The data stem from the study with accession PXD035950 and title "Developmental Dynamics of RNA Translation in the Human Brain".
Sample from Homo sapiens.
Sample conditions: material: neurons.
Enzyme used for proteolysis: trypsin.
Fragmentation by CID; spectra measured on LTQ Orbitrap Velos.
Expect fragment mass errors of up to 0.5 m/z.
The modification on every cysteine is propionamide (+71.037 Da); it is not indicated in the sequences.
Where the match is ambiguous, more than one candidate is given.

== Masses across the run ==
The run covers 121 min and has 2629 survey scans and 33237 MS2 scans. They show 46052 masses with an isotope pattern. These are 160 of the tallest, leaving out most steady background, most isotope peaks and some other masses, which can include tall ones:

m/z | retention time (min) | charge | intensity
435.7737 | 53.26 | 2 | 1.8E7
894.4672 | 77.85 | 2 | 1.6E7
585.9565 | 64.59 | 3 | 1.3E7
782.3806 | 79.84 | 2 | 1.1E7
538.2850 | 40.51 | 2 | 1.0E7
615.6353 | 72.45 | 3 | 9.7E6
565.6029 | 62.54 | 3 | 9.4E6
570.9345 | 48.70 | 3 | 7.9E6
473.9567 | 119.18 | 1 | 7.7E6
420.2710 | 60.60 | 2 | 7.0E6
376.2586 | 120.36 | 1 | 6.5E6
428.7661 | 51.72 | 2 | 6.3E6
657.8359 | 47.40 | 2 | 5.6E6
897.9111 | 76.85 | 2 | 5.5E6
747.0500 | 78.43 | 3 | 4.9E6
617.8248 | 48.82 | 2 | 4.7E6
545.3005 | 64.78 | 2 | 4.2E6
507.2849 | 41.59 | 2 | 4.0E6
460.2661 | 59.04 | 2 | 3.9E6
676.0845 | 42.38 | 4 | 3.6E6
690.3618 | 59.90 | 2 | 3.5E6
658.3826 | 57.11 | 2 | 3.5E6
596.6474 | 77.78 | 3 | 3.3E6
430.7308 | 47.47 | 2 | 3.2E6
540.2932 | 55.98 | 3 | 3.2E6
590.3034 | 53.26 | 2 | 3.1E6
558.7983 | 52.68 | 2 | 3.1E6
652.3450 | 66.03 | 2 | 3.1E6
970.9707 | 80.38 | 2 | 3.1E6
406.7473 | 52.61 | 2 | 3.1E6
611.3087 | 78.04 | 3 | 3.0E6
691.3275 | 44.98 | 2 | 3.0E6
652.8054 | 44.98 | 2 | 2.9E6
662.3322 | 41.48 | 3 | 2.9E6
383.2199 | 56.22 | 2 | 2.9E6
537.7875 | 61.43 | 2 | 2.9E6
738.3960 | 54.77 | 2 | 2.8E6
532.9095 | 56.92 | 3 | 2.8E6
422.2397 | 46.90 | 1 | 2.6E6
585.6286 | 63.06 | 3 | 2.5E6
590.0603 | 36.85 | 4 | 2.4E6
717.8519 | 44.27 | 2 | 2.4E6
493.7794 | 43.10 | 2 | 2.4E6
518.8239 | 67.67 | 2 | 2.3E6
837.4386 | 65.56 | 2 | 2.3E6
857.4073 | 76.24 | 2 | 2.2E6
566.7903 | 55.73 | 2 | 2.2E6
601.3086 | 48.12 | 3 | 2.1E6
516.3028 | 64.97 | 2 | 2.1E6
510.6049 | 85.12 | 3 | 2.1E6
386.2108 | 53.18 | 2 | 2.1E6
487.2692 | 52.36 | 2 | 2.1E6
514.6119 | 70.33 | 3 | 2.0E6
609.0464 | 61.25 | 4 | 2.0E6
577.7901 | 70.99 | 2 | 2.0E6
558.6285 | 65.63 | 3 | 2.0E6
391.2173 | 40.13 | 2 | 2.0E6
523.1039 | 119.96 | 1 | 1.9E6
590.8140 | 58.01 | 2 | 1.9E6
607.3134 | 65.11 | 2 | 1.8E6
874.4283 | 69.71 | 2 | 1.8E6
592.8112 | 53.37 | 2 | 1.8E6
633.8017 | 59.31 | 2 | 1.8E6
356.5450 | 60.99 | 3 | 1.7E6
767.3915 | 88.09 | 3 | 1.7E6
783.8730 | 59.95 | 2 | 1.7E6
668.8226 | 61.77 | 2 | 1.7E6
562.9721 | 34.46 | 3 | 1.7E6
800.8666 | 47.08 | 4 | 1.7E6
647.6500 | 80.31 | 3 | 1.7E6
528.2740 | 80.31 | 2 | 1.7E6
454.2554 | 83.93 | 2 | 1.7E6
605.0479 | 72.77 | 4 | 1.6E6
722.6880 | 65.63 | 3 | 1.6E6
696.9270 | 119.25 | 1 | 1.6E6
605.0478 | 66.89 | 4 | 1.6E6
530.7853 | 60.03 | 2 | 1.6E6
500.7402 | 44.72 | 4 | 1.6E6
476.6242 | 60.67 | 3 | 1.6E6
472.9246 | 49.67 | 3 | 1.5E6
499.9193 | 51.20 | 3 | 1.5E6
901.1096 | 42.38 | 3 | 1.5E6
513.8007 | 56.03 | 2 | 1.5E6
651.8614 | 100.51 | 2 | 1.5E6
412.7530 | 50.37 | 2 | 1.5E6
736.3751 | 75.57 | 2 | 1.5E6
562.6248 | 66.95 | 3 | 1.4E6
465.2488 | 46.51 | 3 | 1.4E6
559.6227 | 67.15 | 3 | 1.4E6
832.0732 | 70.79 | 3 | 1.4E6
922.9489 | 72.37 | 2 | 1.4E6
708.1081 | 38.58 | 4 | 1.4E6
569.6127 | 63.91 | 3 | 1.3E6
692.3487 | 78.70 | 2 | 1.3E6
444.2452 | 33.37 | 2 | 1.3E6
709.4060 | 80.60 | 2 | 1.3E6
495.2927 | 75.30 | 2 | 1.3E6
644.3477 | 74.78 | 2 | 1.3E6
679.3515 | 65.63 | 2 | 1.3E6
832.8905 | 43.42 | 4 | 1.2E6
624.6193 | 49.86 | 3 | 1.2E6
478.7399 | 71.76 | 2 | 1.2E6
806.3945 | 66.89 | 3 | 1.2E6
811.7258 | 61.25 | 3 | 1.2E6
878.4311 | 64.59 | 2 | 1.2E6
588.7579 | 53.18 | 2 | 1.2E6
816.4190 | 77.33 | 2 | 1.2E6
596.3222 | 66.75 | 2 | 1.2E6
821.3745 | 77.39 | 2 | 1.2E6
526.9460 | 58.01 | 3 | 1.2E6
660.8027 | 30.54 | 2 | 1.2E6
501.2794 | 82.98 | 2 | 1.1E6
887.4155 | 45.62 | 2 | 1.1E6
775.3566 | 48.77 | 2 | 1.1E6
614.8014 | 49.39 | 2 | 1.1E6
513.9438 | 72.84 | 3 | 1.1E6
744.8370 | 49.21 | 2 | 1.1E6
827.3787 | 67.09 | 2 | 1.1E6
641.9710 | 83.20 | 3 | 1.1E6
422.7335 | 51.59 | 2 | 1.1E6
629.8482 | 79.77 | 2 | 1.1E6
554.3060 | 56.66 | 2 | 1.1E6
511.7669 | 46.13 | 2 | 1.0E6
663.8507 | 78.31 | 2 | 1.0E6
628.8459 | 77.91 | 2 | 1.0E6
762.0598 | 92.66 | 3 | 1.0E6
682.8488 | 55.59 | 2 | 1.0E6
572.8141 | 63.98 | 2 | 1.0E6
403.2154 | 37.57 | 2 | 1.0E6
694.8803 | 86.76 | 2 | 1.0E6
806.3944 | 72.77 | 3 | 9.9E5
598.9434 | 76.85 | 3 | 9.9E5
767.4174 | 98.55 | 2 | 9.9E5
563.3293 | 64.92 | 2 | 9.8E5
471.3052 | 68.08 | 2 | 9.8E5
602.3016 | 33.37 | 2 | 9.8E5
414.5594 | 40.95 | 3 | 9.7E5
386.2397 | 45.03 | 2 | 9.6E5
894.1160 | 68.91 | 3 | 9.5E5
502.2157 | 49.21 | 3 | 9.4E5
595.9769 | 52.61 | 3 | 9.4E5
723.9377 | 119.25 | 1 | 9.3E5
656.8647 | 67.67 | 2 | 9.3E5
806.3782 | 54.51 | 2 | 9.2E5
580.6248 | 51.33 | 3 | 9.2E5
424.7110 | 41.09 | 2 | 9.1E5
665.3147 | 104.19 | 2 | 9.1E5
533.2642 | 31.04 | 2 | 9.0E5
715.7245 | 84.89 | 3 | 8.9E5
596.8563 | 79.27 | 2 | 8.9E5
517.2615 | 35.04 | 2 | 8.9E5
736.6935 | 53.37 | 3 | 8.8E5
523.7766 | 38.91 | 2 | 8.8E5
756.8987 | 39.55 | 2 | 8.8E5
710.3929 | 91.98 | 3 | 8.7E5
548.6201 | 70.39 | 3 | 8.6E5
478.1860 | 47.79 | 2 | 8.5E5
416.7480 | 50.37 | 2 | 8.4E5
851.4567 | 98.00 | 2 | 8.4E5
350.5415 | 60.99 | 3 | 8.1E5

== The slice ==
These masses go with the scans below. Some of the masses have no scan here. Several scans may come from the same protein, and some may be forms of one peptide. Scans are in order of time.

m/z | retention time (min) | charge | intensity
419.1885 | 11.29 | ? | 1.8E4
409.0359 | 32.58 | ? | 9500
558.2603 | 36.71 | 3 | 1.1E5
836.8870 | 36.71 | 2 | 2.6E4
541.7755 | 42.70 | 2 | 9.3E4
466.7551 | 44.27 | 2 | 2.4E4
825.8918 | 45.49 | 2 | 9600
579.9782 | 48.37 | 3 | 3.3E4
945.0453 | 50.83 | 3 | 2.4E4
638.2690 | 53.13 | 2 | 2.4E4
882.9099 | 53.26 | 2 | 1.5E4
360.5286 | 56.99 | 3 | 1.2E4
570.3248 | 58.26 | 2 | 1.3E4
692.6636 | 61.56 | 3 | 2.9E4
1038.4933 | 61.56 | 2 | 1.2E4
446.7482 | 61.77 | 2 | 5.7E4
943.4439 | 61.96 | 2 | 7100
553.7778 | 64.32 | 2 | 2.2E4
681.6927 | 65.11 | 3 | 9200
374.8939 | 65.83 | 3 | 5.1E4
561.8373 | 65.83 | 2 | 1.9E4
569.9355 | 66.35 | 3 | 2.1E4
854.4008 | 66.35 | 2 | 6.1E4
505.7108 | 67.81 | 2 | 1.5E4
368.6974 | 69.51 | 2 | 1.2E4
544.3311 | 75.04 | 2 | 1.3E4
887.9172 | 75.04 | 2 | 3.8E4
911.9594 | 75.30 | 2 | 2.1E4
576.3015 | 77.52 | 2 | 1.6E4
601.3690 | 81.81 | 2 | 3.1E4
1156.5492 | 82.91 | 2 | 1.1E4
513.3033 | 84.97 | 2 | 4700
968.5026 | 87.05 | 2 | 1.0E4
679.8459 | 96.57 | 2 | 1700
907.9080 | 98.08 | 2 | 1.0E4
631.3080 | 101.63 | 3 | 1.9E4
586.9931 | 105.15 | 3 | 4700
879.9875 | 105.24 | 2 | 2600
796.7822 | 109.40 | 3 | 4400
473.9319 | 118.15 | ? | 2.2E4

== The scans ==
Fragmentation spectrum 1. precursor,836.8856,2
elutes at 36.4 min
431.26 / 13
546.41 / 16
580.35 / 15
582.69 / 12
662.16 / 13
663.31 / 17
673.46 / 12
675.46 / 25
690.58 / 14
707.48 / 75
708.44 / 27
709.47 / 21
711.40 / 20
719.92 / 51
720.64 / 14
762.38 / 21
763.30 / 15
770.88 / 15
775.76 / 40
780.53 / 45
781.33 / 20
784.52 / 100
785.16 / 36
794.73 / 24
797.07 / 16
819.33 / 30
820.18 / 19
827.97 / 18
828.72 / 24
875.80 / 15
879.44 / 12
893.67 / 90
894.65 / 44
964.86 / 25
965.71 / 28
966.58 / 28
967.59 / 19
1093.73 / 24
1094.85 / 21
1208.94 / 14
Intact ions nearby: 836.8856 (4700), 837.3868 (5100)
Fragment assignments:
- 580.35: y5
- 690.58: b6-NH3
- 707.48: b6
- 708.44: b6 isotope
- 719.92: b13^2
- 762.38: y7-H2O
- 780.53: y7
- 781.33: y7 isotope
- 784.52: b14^2
- 794.73: b7
- 827.97: precursor-H2O^2
- 875.80: b8-H2O
- 879.44: y8
- 893.67: b8
- 894.65: b8 isotope
- 964.86: b9
- 1093.73: b10
- 1208.94: b11
Proposed peptide: KHISQISVAEDDDES - 99%
Source protein: Adenosine 5'-monophosphoramidase HINT1 (HINT1, P49773)

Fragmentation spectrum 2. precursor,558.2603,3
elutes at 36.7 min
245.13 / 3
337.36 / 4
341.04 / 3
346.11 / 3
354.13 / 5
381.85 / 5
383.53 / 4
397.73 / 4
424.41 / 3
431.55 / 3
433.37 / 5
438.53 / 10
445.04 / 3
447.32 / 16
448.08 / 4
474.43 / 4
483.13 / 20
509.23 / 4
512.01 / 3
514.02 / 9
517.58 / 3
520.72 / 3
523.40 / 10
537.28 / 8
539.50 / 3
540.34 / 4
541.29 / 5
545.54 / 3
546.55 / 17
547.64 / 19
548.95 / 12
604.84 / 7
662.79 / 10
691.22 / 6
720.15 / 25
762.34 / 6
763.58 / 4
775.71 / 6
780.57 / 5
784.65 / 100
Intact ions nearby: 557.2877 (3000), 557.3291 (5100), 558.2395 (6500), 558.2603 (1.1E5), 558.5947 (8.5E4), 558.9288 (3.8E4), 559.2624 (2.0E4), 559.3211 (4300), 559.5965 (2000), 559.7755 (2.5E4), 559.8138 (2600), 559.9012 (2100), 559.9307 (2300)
Fragment assignments:
- 438.53: b8-H2O^2
- 447.32: b8^2
- 483.13: b9^2
- 523.40: b14^3
- 547.64: b10^2
- 604.84: b11^2
- 662.79: b12^2
- 691.22: y6-H2O
- 720.15: b13^2
- 784.65: b14^2
Proposed peptide: KHISQISVAEDDDES - 99%
Source protein: Adenosine 5'-monophosphoramidase HINT1 (HINT1, P49773)

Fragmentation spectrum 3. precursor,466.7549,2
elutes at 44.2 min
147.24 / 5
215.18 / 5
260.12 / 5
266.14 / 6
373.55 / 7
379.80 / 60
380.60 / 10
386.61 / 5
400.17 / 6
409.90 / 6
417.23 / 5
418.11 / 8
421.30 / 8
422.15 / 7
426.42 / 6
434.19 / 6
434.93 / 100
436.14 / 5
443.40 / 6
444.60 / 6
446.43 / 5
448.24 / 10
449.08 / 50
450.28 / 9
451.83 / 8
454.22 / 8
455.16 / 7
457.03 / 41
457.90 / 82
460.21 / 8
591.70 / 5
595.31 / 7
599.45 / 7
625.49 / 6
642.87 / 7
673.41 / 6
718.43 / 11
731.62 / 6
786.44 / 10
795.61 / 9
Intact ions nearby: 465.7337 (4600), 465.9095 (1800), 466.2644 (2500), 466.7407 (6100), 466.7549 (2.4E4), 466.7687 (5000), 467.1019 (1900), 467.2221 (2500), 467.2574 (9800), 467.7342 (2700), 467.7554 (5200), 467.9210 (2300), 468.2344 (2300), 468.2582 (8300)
Fragment assignments:
- 147.24: y1
- 260.12: y2
- 266.14: b2
- 373.55: y3
- 457.90: precursor-H2O^2
- 673.41: b5
- 786.44: b6
- 795.61: y6
Proposed peptide: HQM(+15.99)FLLK - 60%
Source protein: Nuclear transport factor 2 (NUTF2, P61970), if the peptide is right

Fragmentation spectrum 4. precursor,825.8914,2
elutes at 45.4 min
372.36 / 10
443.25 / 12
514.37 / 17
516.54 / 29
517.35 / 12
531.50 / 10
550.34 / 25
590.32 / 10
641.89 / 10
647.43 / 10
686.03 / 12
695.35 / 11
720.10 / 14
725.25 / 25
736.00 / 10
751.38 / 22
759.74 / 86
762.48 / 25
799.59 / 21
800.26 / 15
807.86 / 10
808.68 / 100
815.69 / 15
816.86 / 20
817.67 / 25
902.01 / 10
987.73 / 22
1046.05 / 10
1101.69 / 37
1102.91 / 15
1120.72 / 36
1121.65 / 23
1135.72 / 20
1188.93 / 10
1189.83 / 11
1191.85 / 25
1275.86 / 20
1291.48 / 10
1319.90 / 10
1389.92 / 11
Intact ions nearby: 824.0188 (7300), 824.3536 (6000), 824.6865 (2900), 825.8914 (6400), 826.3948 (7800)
Fragment assignments:
- 516.54: b4
- 517.35: b4 isotope
- 550.34: y5
- 647.43: y6-NH3
- 720.10: y13^2
- 759.74: b14^2
- 815.69: b7
- 987.73: b9
- 1101.69: b10
- 1135.72: y11
- 1188.93: b11
- 1275.86: b12
- 1389.92: b13
Proposed peptide: VLFRPSDTANSSNQD - 99%
Source protein: ER membrane protein complex subunit 5 (MMGT1, Q8N4V1)

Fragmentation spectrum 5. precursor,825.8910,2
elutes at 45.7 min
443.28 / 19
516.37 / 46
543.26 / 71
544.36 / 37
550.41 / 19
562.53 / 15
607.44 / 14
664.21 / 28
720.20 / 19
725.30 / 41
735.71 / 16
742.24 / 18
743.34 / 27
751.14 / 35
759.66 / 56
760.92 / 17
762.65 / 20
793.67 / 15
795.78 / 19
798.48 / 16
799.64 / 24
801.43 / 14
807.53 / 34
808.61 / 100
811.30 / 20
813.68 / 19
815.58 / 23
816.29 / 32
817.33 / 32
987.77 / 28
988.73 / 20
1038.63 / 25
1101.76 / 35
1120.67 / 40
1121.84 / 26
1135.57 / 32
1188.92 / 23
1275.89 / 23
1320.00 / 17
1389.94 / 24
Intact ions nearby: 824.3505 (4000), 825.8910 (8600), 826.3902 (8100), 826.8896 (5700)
Same precursor as scan 4 and at about the same time. Shared peaks include scan 4's b10, b11, b12, b13, b14^2, y5, y11 and y13^2.
Fragment assignments:
- 516.37: b4
- 550.41: y5
- 664.21: y6
- 720.20: y13^2
- 735.71: y7
- 759.66: b14^2
- 798.48: b7-NH3
- 815.58: b7
- 987.77: b9
- 988.73: b9 isotope
- 1038.63: y10
- 1101.76: b10
- 1135.57: y11
- 1188.92: b11
- 1275.89: b12
- 1389.94: b13
Proposed peptide: VLFRPSDTANSSNQD - 99%
Source protein: ER membrane protein complex subunit 5 (MMGT1, Q8N4V1)

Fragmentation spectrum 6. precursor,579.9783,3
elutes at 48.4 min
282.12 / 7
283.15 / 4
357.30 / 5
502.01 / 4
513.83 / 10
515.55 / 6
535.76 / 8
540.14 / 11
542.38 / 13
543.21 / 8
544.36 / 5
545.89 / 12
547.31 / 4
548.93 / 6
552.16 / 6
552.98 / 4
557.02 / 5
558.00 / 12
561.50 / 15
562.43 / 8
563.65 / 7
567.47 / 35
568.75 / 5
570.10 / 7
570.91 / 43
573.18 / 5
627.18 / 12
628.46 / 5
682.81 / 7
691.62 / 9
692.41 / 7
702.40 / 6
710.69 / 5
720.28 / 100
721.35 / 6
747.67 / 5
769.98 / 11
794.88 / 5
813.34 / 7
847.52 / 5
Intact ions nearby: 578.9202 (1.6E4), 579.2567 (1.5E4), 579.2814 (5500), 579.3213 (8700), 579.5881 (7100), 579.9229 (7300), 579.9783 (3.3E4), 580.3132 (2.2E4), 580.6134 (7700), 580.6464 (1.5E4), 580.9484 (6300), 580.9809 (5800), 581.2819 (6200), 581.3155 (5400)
Fragment assignments:
- 282.12: b3-H2O
- 357.30: b4
- 540.14: y10^2
- 542.38: y15^3
- 561.50: b11^2
- 627.18: y11^2
- 691.62: y12^2
- 720.28: y13^2
Proposed peptide: (+42.01)-ASVGECPAPVPVKDKK - 85%
Source protein: ATP synthase F(0) complex subunit f, mitochondrial (ATP5MF, P56134)

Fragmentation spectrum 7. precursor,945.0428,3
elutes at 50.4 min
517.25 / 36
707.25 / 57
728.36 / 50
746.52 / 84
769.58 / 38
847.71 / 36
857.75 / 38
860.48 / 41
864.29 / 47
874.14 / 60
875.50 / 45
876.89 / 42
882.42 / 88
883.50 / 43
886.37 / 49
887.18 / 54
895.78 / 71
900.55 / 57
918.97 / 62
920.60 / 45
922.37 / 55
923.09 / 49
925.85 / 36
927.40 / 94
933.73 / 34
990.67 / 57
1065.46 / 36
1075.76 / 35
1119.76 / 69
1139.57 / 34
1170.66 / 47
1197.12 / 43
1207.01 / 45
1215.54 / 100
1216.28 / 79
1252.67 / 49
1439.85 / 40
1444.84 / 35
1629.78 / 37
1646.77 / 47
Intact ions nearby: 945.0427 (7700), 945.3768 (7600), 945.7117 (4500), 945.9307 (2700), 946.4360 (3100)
Fragment assignments:
- 517.25: y4
- 707.25: b14^2
- 746.52: y6
- 769.58: b8
- 875.50: y7
- 882.42: b9
- 883.50: b9 isotope
- 918.97: y16^2
- 922.37: b18^2
- 990.67: y8
- 1119.76: y9
- 1215.54: b23^2
Proposed peptide: VAAAPDEDLDGDDEDDAEDEN(+0.98)NIDNR - 50% / VAAAPDEDLDGDDEDDAEDENN(+0.98)IDNR - 35% / VAAAPDEDLDGDDEDDAEDENNIDN(+0.98)R - 5%
Source protein: EKC/KEOPS complex subunit GON7 (GON7, Q9BXV9)

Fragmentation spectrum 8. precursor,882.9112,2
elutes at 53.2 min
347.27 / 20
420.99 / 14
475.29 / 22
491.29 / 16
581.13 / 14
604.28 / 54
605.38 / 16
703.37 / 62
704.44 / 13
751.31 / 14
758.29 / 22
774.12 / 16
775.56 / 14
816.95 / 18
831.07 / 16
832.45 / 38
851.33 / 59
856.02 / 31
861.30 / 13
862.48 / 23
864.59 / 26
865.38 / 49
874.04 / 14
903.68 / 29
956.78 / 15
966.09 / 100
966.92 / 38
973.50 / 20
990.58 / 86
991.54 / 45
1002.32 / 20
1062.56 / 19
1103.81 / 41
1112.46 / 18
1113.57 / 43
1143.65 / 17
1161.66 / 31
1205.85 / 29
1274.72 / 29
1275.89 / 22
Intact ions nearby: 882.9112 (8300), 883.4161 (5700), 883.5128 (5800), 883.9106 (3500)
Fragment assignments:
- 347.27: y3
- 475.29: y4
- 491.29: b5
- 604.28: y5
- 605.38: y5 isotope
- 703.37: y6
- 704.44: y6 isotope
- 758.29: b8-NH3
- 774.12: y15^2
- 775.56: b8
- 832.45: y7
- 862.48: b9
- 874.04: precursor-H2O^2
- 903.68: y8
- 973.50: y9-NH3
- 990.58: y9
- 991.54: y9 isotope
- 1062.56: b11
- 1103.81: y10
- 1143.65: b12-H2O
- 1161.66: b12
- 1274.72: y12
- 1275.89: y12 isotope
Proposed peptide: AM(+15.99)GSQGNLSAEVEQATR - 99%
Source protein: V-type proton ATPase subunit G 2 (ATP6V1G2, O95670)

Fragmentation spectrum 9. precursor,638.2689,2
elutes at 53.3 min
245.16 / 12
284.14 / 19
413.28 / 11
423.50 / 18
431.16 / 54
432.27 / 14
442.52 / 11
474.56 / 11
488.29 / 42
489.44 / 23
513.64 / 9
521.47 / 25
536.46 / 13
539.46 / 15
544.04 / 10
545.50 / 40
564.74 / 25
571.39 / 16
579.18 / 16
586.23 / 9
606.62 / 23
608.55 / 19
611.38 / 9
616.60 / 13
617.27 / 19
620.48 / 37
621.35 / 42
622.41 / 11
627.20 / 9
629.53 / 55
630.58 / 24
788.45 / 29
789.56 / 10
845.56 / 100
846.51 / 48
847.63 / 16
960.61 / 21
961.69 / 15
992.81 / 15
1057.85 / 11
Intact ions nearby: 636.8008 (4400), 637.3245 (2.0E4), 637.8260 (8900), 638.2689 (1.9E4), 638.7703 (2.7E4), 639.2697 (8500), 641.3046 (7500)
Fragment assignments:
- 284.14: y2
- 413.28: b4-H2O or y3-H2O
- 423.50: y7^2
- 431.16: b4 or y3
- 488.29: y4
- 545.50: y9^2
- 629.53: precursor-H2O^2
- 788.45: b7
- 789.56: b7 isotope
- 845.56: y7
- 846.51: y7 isotope
- 960.61: y8
- 961.69: y8 isotope
Proposed peptide: ADEDPIM(+15.99)GFHQ - 98%
Source protein: Nuclear transport factor 2 (NUTF2, P61970)

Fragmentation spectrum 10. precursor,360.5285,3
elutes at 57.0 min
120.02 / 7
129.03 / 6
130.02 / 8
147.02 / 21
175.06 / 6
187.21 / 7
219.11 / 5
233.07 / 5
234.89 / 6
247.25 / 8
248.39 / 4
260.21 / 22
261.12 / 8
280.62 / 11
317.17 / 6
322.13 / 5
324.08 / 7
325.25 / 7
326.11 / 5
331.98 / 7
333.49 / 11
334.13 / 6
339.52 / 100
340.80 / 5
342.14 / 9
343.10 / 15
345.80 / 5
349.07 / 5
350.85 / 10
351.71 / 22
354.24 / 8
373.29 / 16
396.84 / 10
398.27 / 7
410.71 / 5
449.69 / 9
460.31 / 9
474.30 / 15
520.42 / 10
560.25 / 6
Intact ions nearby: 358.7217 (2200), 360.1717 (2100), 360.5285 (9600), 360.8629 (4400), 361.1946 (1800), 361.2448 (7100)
Fragment assignments:
- 147.02: y1
- 260.21: y2
- 280.62: b4^2
- 354.24: b5^2
- 373.29: y3
- 398.27: y6^2
- 410.71: b6^2
- 520.42: y4
- 560.25: b4
Proposed peptide: FHQM(+15.99)FLLK - 99%
Source protein: Nuclear transport factor 2 (NUTF2, P61970)

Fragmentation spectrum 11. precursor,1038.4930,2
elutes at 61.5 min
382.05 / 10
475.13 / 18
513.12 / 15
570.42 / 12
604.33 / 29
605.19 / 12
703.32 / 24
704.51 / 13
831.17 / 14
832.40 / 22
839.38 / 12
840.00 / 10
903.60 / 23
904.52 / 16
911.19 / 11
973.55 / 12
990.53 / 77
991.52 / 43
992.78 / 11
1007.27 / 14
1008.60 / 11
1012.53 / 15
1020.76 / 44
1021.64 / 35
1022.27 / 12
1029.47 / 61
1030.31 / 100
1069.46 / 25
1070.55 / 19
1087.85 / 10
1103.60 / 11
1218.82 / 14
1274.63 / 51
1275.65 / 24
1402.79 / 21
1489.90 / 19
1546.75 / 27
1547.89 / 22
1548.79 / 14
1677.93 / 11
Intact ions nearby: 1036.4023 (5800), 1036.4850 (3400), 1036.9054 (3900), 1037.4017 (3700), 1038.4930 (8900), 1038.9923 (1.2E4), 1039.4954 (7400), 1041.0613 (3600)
Against scan 8, the neutral mass is about 311.16 Da heavier. Recurring here: that scan's y4, y5, y6, y7, y8, y9, y10 and y12.
Fragment assignments:
- 382.05: b4-NH3
- 475.13: y4
- 513.12: b5-NH3
- 570.42: b6-NH3
- 604.33: y5
- 605.19: y5 isotope
- 703.32: y6
- 704.51: y6 isotope
- 832.40: y7
- 839.38: y16^2
- 903.60: y8
- 904.52: y8 isotope
- 973.55: b10 or y9-NH3
- 990.53: y9
- 991.52: y9 isotope
- 1029.47: precursor-H2O^2
- 1030.31: precursor-NH3^2
- 1069.46: b11-NH3
- 1070.55: b11-NH3 isotope
- 1103.60: y10
- 1274.63: y12
- 1275.65: y12 isotope
- 1402.79: y13
- 1489.90: y14
- 1546.75: y15
- 1547.89: y15 isotope
- 1677.93: y16
Proposed peptide: QQAAMGSQGNLSAEVEQATR - 99%
Source protein: V-type proton ATPase subunit G 2 (ATP6V1G2, O95670)

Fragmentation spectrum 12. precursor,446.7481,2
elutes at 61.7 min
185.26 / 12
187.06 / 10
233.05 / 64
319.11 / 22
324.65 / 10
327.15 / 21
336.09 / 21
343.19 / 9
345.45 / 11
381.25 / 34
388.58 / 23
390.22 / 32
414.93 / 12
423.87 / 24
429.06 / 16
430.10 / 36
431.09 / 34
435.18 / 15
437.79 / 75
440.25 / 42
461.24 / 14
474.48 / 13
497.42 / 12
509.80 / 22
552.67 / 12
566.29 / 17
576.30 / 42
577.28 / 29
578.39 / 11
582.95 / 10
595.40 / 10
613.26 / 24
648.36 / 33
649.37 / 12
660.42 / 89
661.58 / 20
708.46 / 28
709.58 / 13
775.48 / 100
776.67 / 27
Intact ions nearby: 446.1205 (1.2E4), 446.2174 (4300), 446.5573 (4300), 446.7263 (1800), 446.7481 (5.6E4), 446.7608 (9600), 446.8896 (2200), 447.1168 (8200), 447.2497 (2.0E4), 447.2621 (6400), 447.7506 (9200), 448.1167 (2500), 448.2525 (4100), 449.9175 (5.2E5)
Fragment assignments:
- 233.05: y2
- 327.15: b3
- 435.18: y4-H2O
- 437.79: precursor-H2O^2
- 440.25: b4
- 497.42: b5
- 566.29: y5
- 660.42: b6
- 661.58: b6 isotope
- 775.48: b7
- 776.67: b7 isotope
Proposed peptide: RGIIGYDV - 95%
Source protein: ATP synthase F(0) complex subunit g, mitochondrial (ATP5MG, O75964)

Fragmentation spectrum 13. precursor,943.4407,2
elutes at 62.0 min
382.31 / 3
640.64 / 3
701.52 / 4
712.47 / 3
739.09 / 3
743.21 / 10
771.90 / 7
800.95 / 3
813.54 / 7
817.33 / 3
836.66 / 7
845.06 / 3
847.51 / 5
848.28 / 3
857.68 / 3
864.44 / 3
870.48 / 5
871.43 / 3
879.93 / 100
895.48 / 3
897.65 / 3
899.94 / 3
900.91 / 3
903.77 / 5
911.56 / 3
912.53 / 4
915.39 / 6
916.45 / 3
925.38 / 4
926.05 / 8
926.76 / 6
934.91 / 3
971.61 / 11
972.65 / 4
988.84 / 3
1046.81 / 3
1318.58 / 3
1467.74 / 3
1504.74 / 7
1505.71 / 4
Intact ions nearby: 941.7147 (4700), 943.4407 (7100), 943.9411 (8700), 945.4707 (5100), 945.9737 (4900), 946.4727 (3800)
Fragment assignments:
- 382.31: b5
- 712.47: y6
- 813.54: y7
- 926.76: y8
- 1318.58: y11
- 1467.74: b14-NH3
- 1504.74: y13
- 1505.71: y13 isotope
Proposed peptide: GAPGVSVDM(+31.99)NITYM(+15.99)SPAK - 40%
Source protein: Acyl-coenzyme A thioesterase 13 (ACOT13, Q9NPJ3), if the peptide is right

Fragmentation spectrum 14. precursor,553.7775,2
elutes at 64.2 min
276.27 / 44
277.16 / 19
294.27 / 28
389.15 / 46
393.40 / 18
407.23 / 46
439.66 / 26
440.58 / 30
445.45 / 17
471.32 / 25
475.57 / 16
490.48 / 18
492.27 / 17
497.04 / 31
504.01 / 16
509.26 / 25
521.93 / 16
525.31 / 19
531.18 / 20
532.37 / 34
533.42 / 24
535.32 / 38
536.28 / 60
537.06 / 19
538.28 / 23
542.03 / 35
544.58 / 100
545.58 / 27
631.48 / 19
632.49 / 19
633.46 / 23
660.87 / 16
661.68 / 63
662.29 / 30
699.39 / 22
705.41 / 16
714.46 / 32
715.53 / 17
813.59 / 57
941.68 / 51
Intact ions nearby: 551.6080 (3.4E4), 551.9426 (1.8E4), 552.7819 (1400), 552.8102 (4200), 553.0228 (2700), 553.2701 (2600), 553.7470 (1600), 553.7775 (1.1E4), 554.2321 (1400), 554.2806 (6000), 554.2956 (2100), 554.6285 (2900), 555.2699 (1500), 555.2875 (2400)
Fragment assignments:
- 276.27: y2-H2O
- 294.27: y2
- 393.40: y3
- 471.32: b5
- 492.27: y4
- 544.58: precursor-H2O^2
- 714.46: b8
- 715.53: b8 isotope
- 813.59: b9
- 941.68: b10
Proposed peptide: VAGQDGSVVQF - 99%
Source protein: Small ubiquitin-related modifier 3 (SUMO3, P55854) (or a close relative)

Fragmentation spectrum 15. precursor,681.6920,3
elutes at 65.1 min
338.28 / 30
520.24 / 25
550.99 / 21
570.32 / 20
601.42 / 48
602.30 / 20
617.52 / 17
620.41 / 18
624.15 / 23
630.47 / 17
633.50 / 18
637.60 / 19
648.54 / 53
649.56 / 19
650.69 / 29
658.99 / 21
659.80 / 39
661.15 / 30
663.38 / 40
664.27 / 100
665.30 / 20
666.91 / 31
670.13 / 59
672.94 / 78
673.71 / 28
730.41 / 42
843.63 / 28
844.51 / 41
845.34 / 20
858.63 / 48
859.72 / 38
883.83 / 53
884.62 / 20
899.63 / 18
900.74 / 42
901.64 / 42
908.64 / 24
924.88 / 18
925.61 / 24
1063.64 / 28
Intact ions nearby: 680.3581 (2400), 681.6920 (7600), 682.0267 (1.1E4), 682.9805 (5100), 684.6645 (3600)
Fragment assignments:
- 338.28: b3-H2O
- 550.99: y9^2
- 601.42: y5
- 602.30: y5 isotope
- 648.54: b11-H2O^2
- 658.99: y11^2
- 730.41: y6
- 844.51: y14^2
- 858.63: y7
- 900.74: y15^2
Proposed peptide: ELIEKNSQ(+0.98)LEQENNLLK - 35% / ELIEKN(+0.98)SQLEQENNLLK - 35% / ELIEKNSQLEQ(+0.98)ENNLLK - 15%
Source protein: Isoform 2 of TSC22 domain family protein 1 (TSC22D1, Q15714-2) (or a close relative)

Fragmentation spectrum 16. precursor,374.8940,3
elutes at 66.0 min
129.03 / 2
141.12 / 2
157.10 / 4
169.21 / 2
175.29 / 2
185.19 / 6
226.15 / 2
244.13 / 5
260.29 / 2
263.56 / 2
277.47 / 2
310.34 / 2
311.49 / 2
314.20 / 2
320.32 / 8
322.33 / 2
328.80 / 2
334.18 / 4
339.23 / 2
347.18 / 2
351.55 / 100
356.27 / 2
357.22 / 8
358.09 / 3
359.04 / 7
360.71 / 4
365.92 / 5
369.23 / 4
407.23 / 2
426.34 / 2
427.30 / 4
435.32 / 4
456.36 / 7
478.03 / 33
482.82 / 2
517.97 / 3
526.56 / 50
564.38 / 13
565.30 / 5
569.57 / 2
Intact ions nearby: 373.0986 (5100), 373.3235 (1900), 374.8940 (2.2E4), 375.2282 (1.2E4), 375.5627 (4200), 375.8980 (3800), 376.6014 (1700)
Fragment assignments:
- 169.21: b2
- 244.13: y2
- 334.18: b6^2
- 339.23: y3-H2O
- 351.55: y9^3
- 357.22: y3
- 358.09: y3 isotope
- 359.04: y6^2
- 427.30: y7^2
- 456.36: y4
- 478.03: y8^2
- 526.56: y9^2
- 569.57: y5
Proposed peptide: APTHFLVIPK - 99%
Source protein: Adenosine 5'-monophosphoramidase HINT1 (HINT1, P49773)

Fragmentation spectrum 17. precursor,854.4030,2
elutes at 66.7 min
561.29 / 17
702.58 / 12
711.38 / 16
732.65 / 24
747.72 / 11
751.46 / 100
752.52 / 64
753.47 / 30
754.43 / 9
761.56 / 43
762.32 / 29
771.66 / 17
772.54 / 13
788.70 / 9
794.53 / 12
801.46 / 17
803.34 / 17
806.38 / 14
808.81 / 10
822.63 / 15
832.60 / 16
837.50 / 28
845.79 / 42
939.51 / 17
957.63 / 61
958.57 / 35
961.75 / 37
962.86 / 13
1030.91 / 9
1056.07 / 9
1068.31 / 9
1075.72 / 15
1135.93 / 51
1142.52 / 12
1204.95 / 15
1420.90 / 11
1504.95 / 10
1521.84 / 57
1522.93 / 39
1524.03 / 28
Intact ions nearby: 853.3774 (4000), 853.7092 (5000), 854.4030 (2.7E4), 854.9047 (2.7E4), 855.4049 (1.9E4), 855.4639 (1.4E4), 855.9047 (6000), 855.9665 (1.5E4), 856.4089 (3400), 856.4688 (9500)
Fragment assignments:
- 751.46: b6
- 761.56: b13^2
- 845.79: precursor-H2O^2
- 939.51: y9-H2O
- 957.63: y9
- 958.57: y9 isotope
- 961.75: b8
- 962.86: b8 isotope
- 1075.72: b9
- 1420.90: b12
- 1521.84: b13
- 1522.93: b13 isotope
Proposed peptide: FRFDGQPINETDTPA - 99%
Source protein: Small ubiquitin-related modifier 3 (SUMO3, P55854) (or a close relative)

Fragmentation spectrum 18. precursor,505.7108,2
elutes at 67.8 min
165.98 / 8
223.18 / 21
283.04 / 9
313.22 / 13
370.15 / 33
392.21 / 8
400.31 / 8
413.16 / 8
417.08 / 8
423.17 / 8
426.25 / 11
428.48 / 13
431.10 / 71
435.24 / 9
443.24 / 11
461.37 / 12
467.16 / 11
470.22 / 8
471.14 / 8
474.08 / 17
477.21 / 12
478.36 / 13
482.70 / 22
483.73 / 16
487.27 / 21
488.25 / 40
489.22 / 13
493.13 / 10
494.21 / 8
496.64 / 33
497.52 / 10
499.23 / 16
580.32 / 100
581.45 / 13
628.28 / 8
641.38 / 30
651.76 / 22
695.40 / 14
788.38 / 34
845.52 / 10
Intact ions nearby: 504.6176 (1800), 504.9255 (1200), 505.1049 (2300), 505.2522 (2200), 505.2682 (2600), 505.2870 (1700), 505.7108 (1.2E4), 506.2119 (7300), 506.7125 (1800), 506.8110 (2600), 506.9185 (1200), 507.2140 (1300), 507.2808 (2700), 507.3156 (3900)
Compared with scan 9, this peptide measures about 265.12 Da lighter. The peaks in common include scan 9's b7. Moved by the same mass: scan 9's y4 to 223.18 (y2 here), y7 to 580.32 (y5 here), y8 to 695.40 (y6 here).
Fragment assignments:
- 223.18: y2
- 370.15: y3
- 413.16: b4-H2O
- 431.10: b4
- 496.64: precursor-H2O^2
- 580.32: y5
- 581.45: y5 isotope
- 641.38: b6
- 695.40: y6
- 788.38: b7
- 845.52: b8
Proposed peptide: ADEDPIM(+15.99)GF - 99%
Source protein: Nuclear transport factor 2 (NUTF2, P61970)

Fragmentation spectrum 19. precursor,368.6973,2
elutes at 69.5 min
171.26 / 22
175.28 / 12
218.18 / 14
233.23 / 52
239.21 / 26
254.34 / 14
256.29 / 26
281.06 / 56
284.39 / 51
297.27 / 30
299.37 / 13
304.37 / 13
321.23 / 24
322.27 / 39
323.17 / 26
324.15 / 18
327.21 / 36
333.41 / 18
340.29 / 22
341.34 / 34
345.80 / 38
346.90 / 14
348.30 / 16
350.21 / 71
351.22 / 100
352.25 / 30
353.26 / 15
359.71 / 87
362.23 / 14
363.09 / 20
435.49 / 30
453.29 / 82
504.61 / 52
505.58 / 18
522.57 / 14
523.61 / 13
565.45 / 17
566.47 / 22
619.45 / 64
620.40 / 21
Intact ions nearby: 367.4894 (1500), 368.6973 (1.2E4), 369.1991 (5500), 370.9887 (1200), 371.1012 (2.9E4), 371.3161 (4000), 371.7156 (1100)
Against scan 12, this peptide measures about 156.10 Da lighter. Shared peaks include scan 12's y2 and y5. Moved by the same mass: that scan's b3 to 171.26 (b2 here), b4 to 284.39 (b3 here), b5 to 341.34 (b4 here), b7 to 619.45 (b6 here).
Fragment assignments:
- 171.26: b2
- 233.23: y2
- 256.29: a3
- 284.39: b3
- 341.34: b4
- 359.71: precursor-H2O^2
- 453.29: y4
- 566.47: y5
- 619.45: b6
- 620.40: b6 isotope
Proposed peptide: GIIGYDV - 99%
Source protein: ATP synthase F(0) complex subunit g, mitochondrial (ATP5MG, O75964)

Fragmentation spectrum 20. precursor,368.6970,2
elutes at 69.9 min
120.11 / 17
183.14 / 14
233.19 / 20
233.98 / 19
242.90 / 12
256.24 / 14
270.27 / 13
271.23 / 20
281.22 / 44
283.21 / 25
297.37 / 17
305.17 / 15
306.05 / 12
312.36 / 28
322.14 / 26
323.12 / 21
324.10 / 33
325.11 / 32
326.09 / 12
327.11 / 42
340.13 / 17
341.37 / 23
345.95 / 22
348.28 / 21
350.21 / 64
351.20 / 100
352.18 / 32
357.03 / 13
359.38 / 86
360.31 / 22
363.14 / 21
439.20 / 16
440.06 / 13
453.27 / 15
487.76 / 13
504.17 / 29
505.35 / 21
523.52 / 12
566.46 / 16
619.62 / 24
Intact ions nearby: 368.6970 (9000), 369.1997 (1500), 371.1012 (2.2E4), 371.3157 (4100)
Same precursor as scan 19 and at about the same time. Shared peaks include that scan's b4, y2, y4 and y5.
Fragment assignments:
- 233.19: y2
- 256.24: a3
- 341.37: b4
- 359.38: precursor-H2O^2
- 453.27: y4
- 566.46: y5
Proposed peptide: GIIGYDV - 98%
Source protein: ATP synthase F(0) complex subunit g, mitochondrial (ATP5MG, O75964)

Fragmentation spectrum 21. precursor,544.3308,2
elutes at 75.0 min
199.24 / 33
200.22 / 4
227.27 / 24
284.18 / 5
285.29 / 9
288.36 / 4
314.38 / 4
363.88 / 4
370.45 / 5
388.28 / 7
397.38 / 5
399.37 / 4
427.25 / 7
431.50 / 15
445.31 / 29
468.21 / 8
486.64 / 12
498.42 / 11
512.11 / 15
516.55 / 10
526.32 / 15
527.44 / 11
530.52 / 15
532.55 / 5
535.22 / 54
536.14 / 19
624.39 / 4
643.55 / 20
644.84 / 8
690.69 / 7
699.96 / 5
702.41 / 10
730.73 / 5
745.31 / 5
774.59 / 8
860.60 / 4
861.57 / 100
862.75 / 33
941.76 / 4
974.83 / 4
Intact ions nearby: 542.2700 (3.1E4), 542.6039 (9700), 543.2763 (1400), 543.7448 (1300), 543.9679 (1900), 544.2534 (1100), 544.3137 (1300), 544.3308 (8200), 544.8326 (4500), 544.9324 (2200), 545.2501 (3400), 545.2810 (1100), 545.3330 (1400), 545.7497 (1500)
Fragment assignments:
- 199.24: a2
- 227.27: b2
- 314.38: b3
- 370.45: y3-H2O
- 388.28: y3
- 431.50: y8^2
- 445.31: y4 or b4
- 526.32: b5-H2O
- 535.22: precursor-H2O^2
- 643.55: y6 or b6
- 774.59: y7
- 861.57: y8
- 862.75: y8 isotope
- 941.76: b9
Proposed peptide: IISMVVGQLK - 99%
Source protein: Nuclear transport factor 2 (NUTF2, P61970)

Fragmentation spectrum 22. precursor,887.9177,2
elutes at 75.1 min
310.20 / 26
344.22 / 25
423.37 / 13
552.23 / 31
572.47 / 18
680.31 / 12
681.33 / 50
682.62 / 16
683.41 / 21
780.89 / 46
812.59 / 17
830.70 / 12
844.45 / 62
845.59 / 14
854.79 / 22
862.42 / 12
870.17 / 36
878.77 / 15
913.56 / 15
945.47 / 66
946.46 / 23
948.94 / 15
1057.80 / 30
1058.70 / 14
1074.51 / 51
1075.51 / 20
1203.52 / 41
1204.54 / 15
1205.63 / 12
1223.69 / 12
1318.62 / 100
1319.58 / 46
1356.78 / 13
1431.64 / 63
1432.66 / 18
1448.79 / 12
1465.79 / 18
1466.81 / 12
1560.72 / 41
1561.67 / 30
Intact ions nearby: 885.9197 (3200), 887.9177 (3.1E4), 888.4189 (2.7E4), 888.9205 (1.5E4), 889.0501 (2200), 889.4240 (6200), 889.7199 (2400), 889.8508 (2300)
Fragment assignments:
- 310.20: y2
- 344.22: b3
- 423.37: y3
- 552.23: y4
- 572.47: b5
- 681.33: y5
- 683.41: b6-H2O
- 780.89: y12^2
- 844.45: y6
- 845.59: y6 isotope
- 878.77: precursor-H2O^2
- 913.56: b8-H2O
- 945.47: y7
- 946.46: y7 isotope
- 1074.51: y8
- 1075.51: y8 isotope
- 1203.52: y9
- 1204.54: y9 isotope
- 1223.69: b10
- 1318.62: y10
- 1319.58: y10 isotope
- 1431.64: y11
- 1432.66: y11 isotope
- 1465.79: b12
- 1466.81: b12 isotope
- 1560.72: y12
- 1561.67: y12 isotope
Proposed peptide: TIEIDEETYEEIYK - 99%
Source protein: U6 snRNA-associated Sm-like protein LSm3 (LSM3, P62310)

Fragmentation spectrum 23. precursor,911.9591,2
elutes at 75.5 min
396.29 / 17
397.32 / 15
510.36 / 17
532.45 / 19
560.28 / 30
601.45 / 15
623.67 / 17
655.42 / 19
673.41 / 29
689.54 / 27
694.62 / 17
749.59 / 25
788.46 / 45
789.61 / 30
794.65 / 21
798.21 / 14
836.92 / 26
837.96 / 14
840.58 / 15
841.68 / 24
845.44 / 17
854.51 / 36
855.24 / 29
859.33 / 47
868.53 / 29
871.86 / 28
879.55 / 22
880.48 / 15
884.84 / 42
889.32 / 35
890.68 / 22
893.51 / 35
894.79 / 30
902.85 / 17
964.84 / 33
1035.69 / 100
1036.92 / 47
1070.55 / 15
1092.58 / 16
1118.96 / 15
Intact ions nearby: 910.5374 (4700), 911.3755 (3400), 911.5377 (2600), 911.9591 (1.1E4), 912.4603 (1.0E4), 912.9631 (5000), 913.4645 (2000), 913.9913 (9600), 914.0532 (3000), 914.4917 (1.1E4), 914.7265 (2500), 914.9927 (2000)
Fragment assignments:
- 601.45: b5
- 673.41: y6-H2O
- 788.46: y7
- 789.61: y7 isotope
- 854.51: b15^2
- 859.33: y8
- 964.84: b8
- 1035.69: b9
Proposed peptide: LKPYVSYLAPESEETP - 85%
Source protein: Large ribosomal subunit protein mL41 (MRPL41, Q8IXM3)

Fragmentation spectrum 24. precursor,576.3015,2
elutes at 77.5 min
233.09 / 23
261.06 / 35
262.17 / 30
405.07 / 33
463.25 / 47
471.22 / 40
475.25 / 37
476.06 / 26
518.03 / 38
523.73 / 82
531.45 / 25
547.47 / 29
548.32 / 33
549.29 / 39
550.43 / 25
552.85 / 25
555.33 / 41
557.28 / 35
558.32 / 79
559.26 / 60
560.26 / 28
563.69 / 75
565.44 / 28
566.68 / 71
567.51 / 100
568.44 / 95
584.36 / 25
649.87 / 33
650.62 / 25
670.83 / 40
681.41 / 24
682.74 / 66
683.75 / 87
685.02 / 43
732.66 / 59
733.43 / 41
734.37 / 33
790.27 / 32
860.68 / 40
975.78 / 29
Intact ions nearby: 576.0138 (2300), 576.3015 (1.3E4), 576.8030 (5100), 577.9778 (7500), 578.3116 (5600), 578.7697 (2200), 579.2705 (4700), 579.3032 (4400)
Fragment assignments:
- 405.07: y4
- 471.22: b5
- 567.51: precursor-H2O^2
- 584.36: b6
- 681.41: y6
- 860.68: b8
- 975.78: b9
Proposed peptide: TQLGAIYIDAS - 99%
Source protein: Nuclear transport factor 2 (NUTF2, P61970)

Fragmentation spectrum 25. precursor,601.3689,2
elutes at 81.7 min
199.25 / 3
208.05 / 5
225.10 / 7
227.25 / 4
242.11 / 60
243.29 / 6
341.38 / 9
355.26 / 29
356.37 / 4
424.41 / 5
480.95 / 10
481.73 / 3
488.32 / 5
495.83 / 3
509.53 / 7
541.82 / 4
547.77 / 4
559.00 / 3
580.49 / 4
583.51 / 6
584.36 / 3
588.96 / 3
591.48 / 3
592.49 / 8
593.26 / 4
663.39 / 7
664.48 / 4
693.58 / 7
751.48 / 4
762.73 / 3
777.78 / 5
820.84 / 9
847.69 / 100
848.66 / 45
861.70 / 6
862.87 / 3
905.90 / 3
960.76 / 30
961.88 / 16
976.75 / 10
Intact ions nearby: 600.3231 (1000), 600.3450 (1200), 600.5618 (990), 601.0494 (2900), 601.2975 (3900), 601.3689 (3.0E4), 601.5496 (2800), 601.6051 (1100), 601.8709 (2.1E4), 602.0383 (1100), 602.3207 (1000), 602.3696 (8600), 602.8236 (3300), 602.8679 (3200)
Fragment assignments:
- 227.25: y2-NH3
- 242.11: b2
- 341.38: y3
- 355.26: b3
- 356.37: b3 isotope
- 480.95: y9^2
- 509.53: y5
- 580.49: b5
- 592.49: precursor-H2O^2
- 693.58: b6
- 762.73: a7
- 847.69: y8
- 848.66: y8 isotope
- 861.70: b8
- 862.87: b8 isotope
- 960.76: y9
- 961.88: y9 isotope
Proposed peptide: LQIPQLPAPPK - 99%
Source protein: MICOS complex subunit MIC13 (MICOS13, Q5XKP0)

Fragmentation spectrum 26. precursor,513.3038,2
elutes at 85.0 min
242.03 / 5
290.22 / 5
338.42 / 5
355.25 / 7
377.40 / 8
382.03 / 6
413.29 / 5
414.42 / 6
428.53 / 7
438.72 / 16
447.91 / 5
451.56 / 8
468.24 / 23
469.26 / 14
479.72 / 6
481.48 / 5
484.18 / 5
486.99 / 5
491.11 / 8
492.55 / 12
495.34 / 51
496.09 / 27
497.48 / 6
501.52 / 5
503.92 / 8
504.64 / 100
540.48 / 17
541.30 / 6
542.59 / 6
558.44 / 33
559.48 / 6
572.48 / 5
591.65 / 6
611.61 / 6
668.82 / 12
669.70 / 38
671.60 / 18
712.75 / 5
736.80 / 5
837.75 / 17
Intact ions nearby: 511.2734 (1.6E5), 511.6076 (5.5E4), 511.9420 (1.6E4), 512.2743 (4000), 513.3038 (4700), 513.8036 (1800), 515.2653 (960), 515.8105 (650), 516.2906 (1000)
Fragment assignments:
- 290.22: y3
- 338.42: b3-NH3
- 355.25: b3
- 451.56: b4-NH3
- 468.24: b4
- 497.48: a5
- 501.52: y5
- 504.64: precursor-H2O^2
- 540.48: y6-H2O
- 558.44: y6
- 559.48: y6 isotope
- 671.60: y7
- 837.75: b8
Proposed peptide: QILLGPNTGL - 99%
Source protein: Mitochondrial import receptor subunit TOM22 homolog (TOMM22, Q9NS69)

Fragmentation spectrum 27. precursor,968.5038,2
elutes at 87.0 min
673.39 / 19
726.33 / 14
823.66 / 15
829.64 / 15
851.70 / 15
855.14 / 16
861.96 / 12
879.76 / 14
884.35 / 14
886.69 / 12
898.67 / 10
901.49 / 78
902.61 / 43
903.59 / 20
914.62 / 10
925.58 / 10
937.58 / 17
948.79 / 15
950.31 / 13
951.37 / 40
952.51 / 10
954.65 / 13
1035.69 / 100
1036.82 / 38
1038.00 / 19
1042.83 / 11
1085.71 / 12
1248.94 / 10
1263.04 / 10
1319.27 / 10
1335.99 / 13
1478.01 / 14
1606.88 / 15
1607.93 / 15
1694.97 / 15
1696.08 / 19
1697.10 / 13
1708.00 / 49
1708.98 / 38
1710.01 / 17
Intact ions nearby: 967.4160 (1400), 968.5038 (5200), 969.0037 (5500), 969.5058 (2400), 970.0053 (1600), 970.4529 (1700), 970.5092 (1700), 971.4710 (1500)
Fragment assignments:
- 823.66: a7
- 851.70: b7
- 901.49: y8
- 902.61: y8 isotope
- 954.65: y9-H2O
- 1035.69: b9
- 1036.82: b9 isotope
- 1085.71: y10
- 1478.01: b13
- 1606.88: b14
- 1607.93: b14 isotope
- 1694.97: y15
- 1696.08: y15 isotope
- 1708.00: b15
- 1708.98: b15 isotope
Proposed peptide: LKPYVSYLAPESEETPL - 99%
Source protein: Large ribosomal subunit protein mL41 (MRPL41, Q8IXM3)

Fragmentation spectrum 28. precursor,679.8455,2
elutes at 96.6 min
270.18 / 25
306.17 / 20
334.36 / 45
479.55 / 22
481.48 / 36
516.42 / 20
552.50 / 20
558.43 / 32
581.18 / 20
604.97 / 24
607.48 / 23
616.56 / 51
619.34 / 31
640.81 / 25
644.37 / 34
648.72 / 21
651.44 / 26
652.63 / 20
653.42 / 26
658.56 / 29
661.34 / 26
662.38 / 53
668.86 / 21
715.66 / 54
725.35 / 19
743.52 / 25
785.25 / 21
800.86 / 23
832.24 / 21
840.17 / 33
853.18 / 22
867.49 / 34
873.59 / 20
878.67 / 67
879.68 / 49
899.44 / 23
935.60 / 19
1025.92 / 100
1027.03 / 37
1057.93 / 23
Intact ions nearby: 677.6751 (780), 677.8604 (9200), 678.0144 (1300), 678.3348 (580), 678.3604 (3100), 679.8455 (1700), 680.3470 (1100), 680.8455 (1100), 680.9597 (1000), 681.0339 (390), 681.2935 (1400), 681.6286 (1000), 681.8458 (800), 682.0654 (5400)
Fragment assignments:
- 306.17: a2
- 334.36: b2
- 481.48: b3
- 616.56: y6
- 644.37: b4
- 715.66: y7
- 743.52: b5
- 878.67: y8
- 1025.92: y9
- 1027.03: y9 isotope
Proposed peptide: M(+15.99)WFYVGEIIGK - 55%
Source protein: ATP synthase F(0) complex subunit g, mitochondrial (ATP5MG, O75964), if the peptide is right

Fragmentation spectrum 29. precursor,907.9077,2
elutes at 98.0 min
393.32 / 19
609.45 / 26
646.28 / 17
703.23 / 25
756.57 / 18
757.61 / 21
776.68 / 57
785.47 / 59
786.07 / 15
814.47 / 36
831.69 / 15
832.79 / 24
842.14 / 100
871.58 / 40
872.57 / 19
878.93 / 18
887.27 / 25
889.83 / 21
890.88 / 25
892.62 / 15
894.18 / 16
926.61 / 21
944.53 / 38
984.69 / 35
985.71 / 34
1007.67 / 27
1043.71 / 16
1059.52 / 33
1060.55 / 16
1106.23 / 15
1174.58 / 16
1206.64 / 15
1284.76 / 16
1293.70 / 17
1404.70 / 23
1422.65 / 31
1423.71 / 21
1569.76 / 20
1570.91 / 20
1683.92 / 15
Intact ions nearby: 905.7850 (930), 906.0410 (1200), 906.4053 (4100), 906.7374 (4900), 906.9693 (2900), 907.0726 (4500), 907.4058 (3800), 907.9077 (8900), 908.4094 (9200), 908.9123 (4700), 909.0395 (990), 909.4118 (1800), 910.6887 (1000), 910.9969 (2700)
Fragment assignments:
- 393.32: y3
- 609.45: y5
- 646.28: b6
- 703.23: b7
- 756.57: y6
- 814.47: b8-NH3
- 871.58: y7
- 872.57: y7 isotope
- 944.53: b9
- 984.69: y8
- 1059.52: b10
- 1060.55: b10 isotope
- 1206.64: b11
- 1284.76: y11
- 1293.70: b12
- 1404.70: b13-H2O
- 1422.65: b13
- 1423.71: b13 isotope
- 1569.76: b14
- 1570.91: b14 isotope
Proposed peptide: LDTNSDGQLDFSEFLN - 99%
Source protein: Protein S100-A11 (S100A11, P31949)

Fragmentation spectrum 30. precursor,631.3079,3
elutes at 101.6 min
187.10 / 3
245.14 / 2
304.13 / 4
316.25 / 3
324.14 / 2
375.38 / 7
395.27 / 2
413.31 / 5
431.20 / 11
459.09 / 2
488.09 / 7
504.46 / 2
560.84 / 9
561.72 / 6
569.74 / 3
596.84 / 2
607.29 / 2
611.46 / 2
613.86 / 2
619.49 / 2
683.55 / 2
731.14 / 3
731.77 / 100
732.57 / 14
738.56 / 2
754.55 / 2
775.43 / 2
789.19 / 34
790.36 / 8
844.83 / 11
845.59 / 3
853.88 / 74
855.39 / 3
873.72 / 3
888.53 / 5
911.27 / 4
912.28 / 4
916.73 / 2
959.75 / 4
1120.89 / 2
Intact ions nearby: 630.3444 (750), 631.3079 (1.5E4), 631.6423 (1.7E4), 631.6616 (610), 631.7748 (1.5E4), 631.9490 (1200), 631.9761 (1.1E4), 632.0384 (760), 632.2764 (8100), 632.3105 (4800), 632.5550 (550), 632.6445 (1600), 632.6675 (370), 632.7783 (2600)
Fragment assignments:
- 187.10: b2
- 316.25: b3
- 413.31: b4-H2O
- 431.20: b4
- 488.09: y12^3
- 560.84: y9^2
- 731.77: y12^2
- 789.19: y13^2
- 844.83: y14-H2O^2 or y14-NH3^2
- 853.88: y14^2
- 873.72: b15^2
- 911.27: y15^2
- 916.73: y7
Proposed peptide: ADEDPIMGFHQMFLLK - 90%
Source protein: Nuclear transport factor 2 (NUTF2, P61970)

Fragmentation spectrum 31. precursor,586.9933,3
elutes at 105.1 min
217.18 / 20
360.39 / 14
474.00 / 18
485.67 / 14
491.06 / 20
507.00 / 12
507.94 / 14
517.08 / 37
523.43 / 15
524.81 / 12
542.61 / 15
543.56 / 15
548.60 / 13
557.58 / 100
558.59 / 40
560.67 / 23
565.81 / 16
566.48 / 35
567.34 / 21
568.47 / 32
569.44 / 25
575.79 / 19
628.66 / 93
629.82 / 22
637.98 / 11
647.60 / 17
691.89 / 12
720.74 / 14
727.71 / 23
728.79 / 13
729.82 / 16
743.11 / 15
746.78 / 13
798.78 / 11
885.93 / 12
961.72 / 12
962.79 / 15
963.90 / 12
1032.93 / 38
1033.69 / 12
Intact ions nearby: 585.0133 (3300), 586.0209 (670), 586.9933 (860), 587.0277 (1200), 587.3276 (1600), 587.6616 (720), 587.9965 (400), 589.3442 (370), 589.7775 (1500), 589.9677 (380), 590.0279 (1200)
Fragment assignments:
- 485.67: b5
- 507.94: y10^2 or b10-H2O^2
- 517.08: b10^2
- 557.58: y5
- 558.59: y5 isotope
- 566.48: b11^2
- 628.66: y6
- 629.82: y6 isotope
- 637.98: y12^2
- 727.71: y7
- 728.79: y7 isotope
- 798.78: y8
- 961.72: b9
- 1032.93: b10
Proposed peptide: LTAAQLFSEAVAPAIEK - 85%
Source protein: Large ribosomal subunit protein mL41 (MRPL41, Q8IXM3)

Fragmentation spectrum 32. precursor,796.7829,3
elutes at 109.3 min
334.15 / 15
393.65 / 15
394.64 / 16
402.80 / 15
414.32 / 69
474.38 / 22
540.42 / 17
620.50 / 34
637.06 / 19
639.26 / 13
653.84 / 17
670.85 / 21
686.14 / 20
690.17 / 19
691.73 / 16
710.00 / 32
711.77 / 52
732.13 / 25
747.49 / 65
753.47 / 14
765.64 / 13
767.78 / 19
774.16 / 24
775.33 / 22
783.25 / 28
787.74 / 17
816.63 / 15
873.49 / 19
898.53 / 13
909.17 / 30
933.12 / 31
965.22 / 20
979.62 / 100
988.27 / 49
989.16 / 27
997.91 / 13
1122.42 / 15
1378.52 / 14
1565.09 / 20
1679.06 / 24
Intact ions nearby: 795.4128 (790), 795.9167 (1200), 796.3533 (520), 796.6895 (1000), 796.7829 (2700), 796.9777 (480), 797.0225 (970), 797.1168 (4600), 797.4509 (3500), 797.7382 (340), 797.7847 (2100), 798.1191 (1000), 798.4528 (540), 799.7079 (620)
Fragment assignments:
- 414.32: y4
- 639.26: y14-H2O^2
- 670.85: b14^2
- 691.73: y15^2
- 710.00: b15-H2O^2
- 711.77: y7
- 747.49: b16^2
- 767.78: y17-H2O^2
- 774.16: b17-H2O^2
- 783.25: b17^2
- 988.27: b21^2
- 1565.09: b17
Proposed peptide: QILLGPNTGLSGGMPGALPSLPGKI - 60%
Source protein: Mitochondrial import receptor subunit TOM22 homolog (TOMM22, Q9NS69), if the peptide is right

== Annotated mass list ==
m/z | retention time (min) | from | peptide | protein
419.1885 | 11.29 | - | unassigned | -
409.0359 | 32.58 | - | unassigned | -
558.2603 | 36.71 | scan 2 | KHISQISVAEDDDES | HINT1
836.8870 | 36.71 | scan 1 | KHISQISVAEDDDES | HINT1
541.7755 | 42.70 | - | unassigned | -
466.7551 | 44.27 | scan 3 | HQM(+15.99)FLLK (uncertain) | NUTF2, if the peptide is right
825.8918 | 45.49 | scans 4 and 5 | VLFRPSDTANSSNQD | MMGT1
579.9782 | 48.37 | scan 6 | (+42.01)-ASVGECPAPVPVKDKK | ATP5MF
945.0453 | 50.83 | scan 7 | VAAAPDEDLDGDDEDDAEDEN(+0.98)NIDNR (site uncertain) | GON7
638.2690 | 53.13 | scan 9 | ADEDPIM(+15.99)GFHQ | NUTF2
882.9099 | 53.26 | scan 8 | AM(+15.99)GSQGNLSAEVEQATR | ATP6V1G2
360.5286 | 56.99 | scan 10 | FHQM(+15.99)FLLK | NUTF2
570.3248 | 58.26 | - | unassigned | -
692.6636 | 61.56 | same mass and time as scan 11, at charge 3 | QQAAMGSQGNLSAEVEQATR | ATP6V1G2
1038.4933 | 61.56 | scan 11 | QQAAMGSQGNLSAEVEQATR | ATP6V1G2
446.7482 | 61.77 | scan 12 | RGIIGYDV | ATP5MG
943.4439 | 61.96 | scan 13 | GAPGVSVDM(+31.99)NITYM(+15.99)SPAK (only a guess) | ACOT13, if the peptide is right
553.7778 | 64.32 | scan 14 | VAGQDGSVVQF | SUMO3 (or a close relative)
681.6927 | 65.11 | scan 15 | ELIEKNSQ(+0.98)LEQENNLLK (site uncertain) | TSC22D1 (or a close relative)
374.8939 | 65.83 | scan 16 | APTHFLVIPK | HINT1
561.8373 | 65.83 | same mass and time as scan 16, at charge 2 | APTHFLVIPK | HINT1
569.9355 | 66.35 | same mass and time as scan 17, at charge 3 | FRFDGQPINETDTPA | SUMO3 (or a close relative)
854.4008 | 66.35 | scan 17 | FRFDGQPINETDTPA | SUMO3 (or a close relative)
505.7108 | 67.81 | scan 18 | ADEDPIM(+15.99)GF | NUTF2
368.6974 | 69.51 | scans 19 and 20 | GIIGYDV | ATP5MG
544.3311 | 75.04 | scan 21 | IISMVVGQLK | NUTF2
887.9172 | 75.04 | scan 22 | TIEIDEETYEEIYK | LSM3
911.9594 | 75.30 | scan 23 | LKPYVSYLAPESEETP | MRPL41
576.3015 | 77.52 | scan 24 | TQLGAIYIDAS | NUTF2
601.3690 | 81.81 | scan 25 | LQIPQLPAPPK | MICOS13
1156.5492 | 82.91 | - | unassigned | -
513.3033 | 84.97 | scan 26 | QILLGPNTGL | TOMM22
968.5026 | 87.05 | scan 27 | LKPYVSYLAPESEETPL | MRPL41
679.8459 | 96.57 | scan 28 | M(+15.99)WFYVGEIIGK (uncertain) | ATP5MG, if the peptide is right
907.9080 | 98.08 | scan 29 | LDTNSDGQLDFSEFLN | S100A11
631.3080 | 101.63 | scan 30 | ADEDPIMGFHQMFLLK | NUTF2
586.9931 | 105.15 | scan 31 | LTAAQLFSEAVAPAIEK | MRPL41
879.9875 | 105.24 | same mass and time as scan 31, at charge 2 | LTAAQLFSEAVAPAIEK | MRPL41
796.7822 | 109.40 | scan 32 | QILLGPNTGLSGGMPGALPSLPGKI (uncertain) | TOMM22, if the peptide is right
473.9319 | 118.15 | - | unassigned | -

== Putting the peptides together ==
- Scans 1, 2 and 16: 2 peptides of Adenosine 5'-monophosphoramidase HINT1 (HINT1, P49773). These scans cover residues 48-72 of its 126 residues.
- Scans 8 and 11: 2 peptides of V-type proton ATPase subunit G 2 (ATP6V1G2, O95670). These scans cover residues 59-78 of its 118 residues.
- Scans 9, 10, 18, 21, 24 and 30: 6 peptides of Nuclear transport factor 2 (NUTF2, P61970). These scans cover residues 27-37 and 81-106 of its 127 residues. Scan 3 may belong here too.
- Scans 12, 19 and 20: 2 peptides of ATP synthase F(0) complex subunit g, mitochondrial (ATP5MG, O75964). These scans cover residues 96-103 of its 103 residues. Scan 28 may belong here too.
- Scans 14 and 17: 2 peptides of Small ubiquitin-related modifier 3 (SUMO3, P55854). These scans cover residues 21-31 and 59-73 of its 103 residues. Each could also come from a close relative.
- Scans 23, 27 and 31: 3 peptides of Large ribosomal subunit protein mL41 (MRPL41, Q8IXM3). These scans cover residues 70-102 of its 137 residues.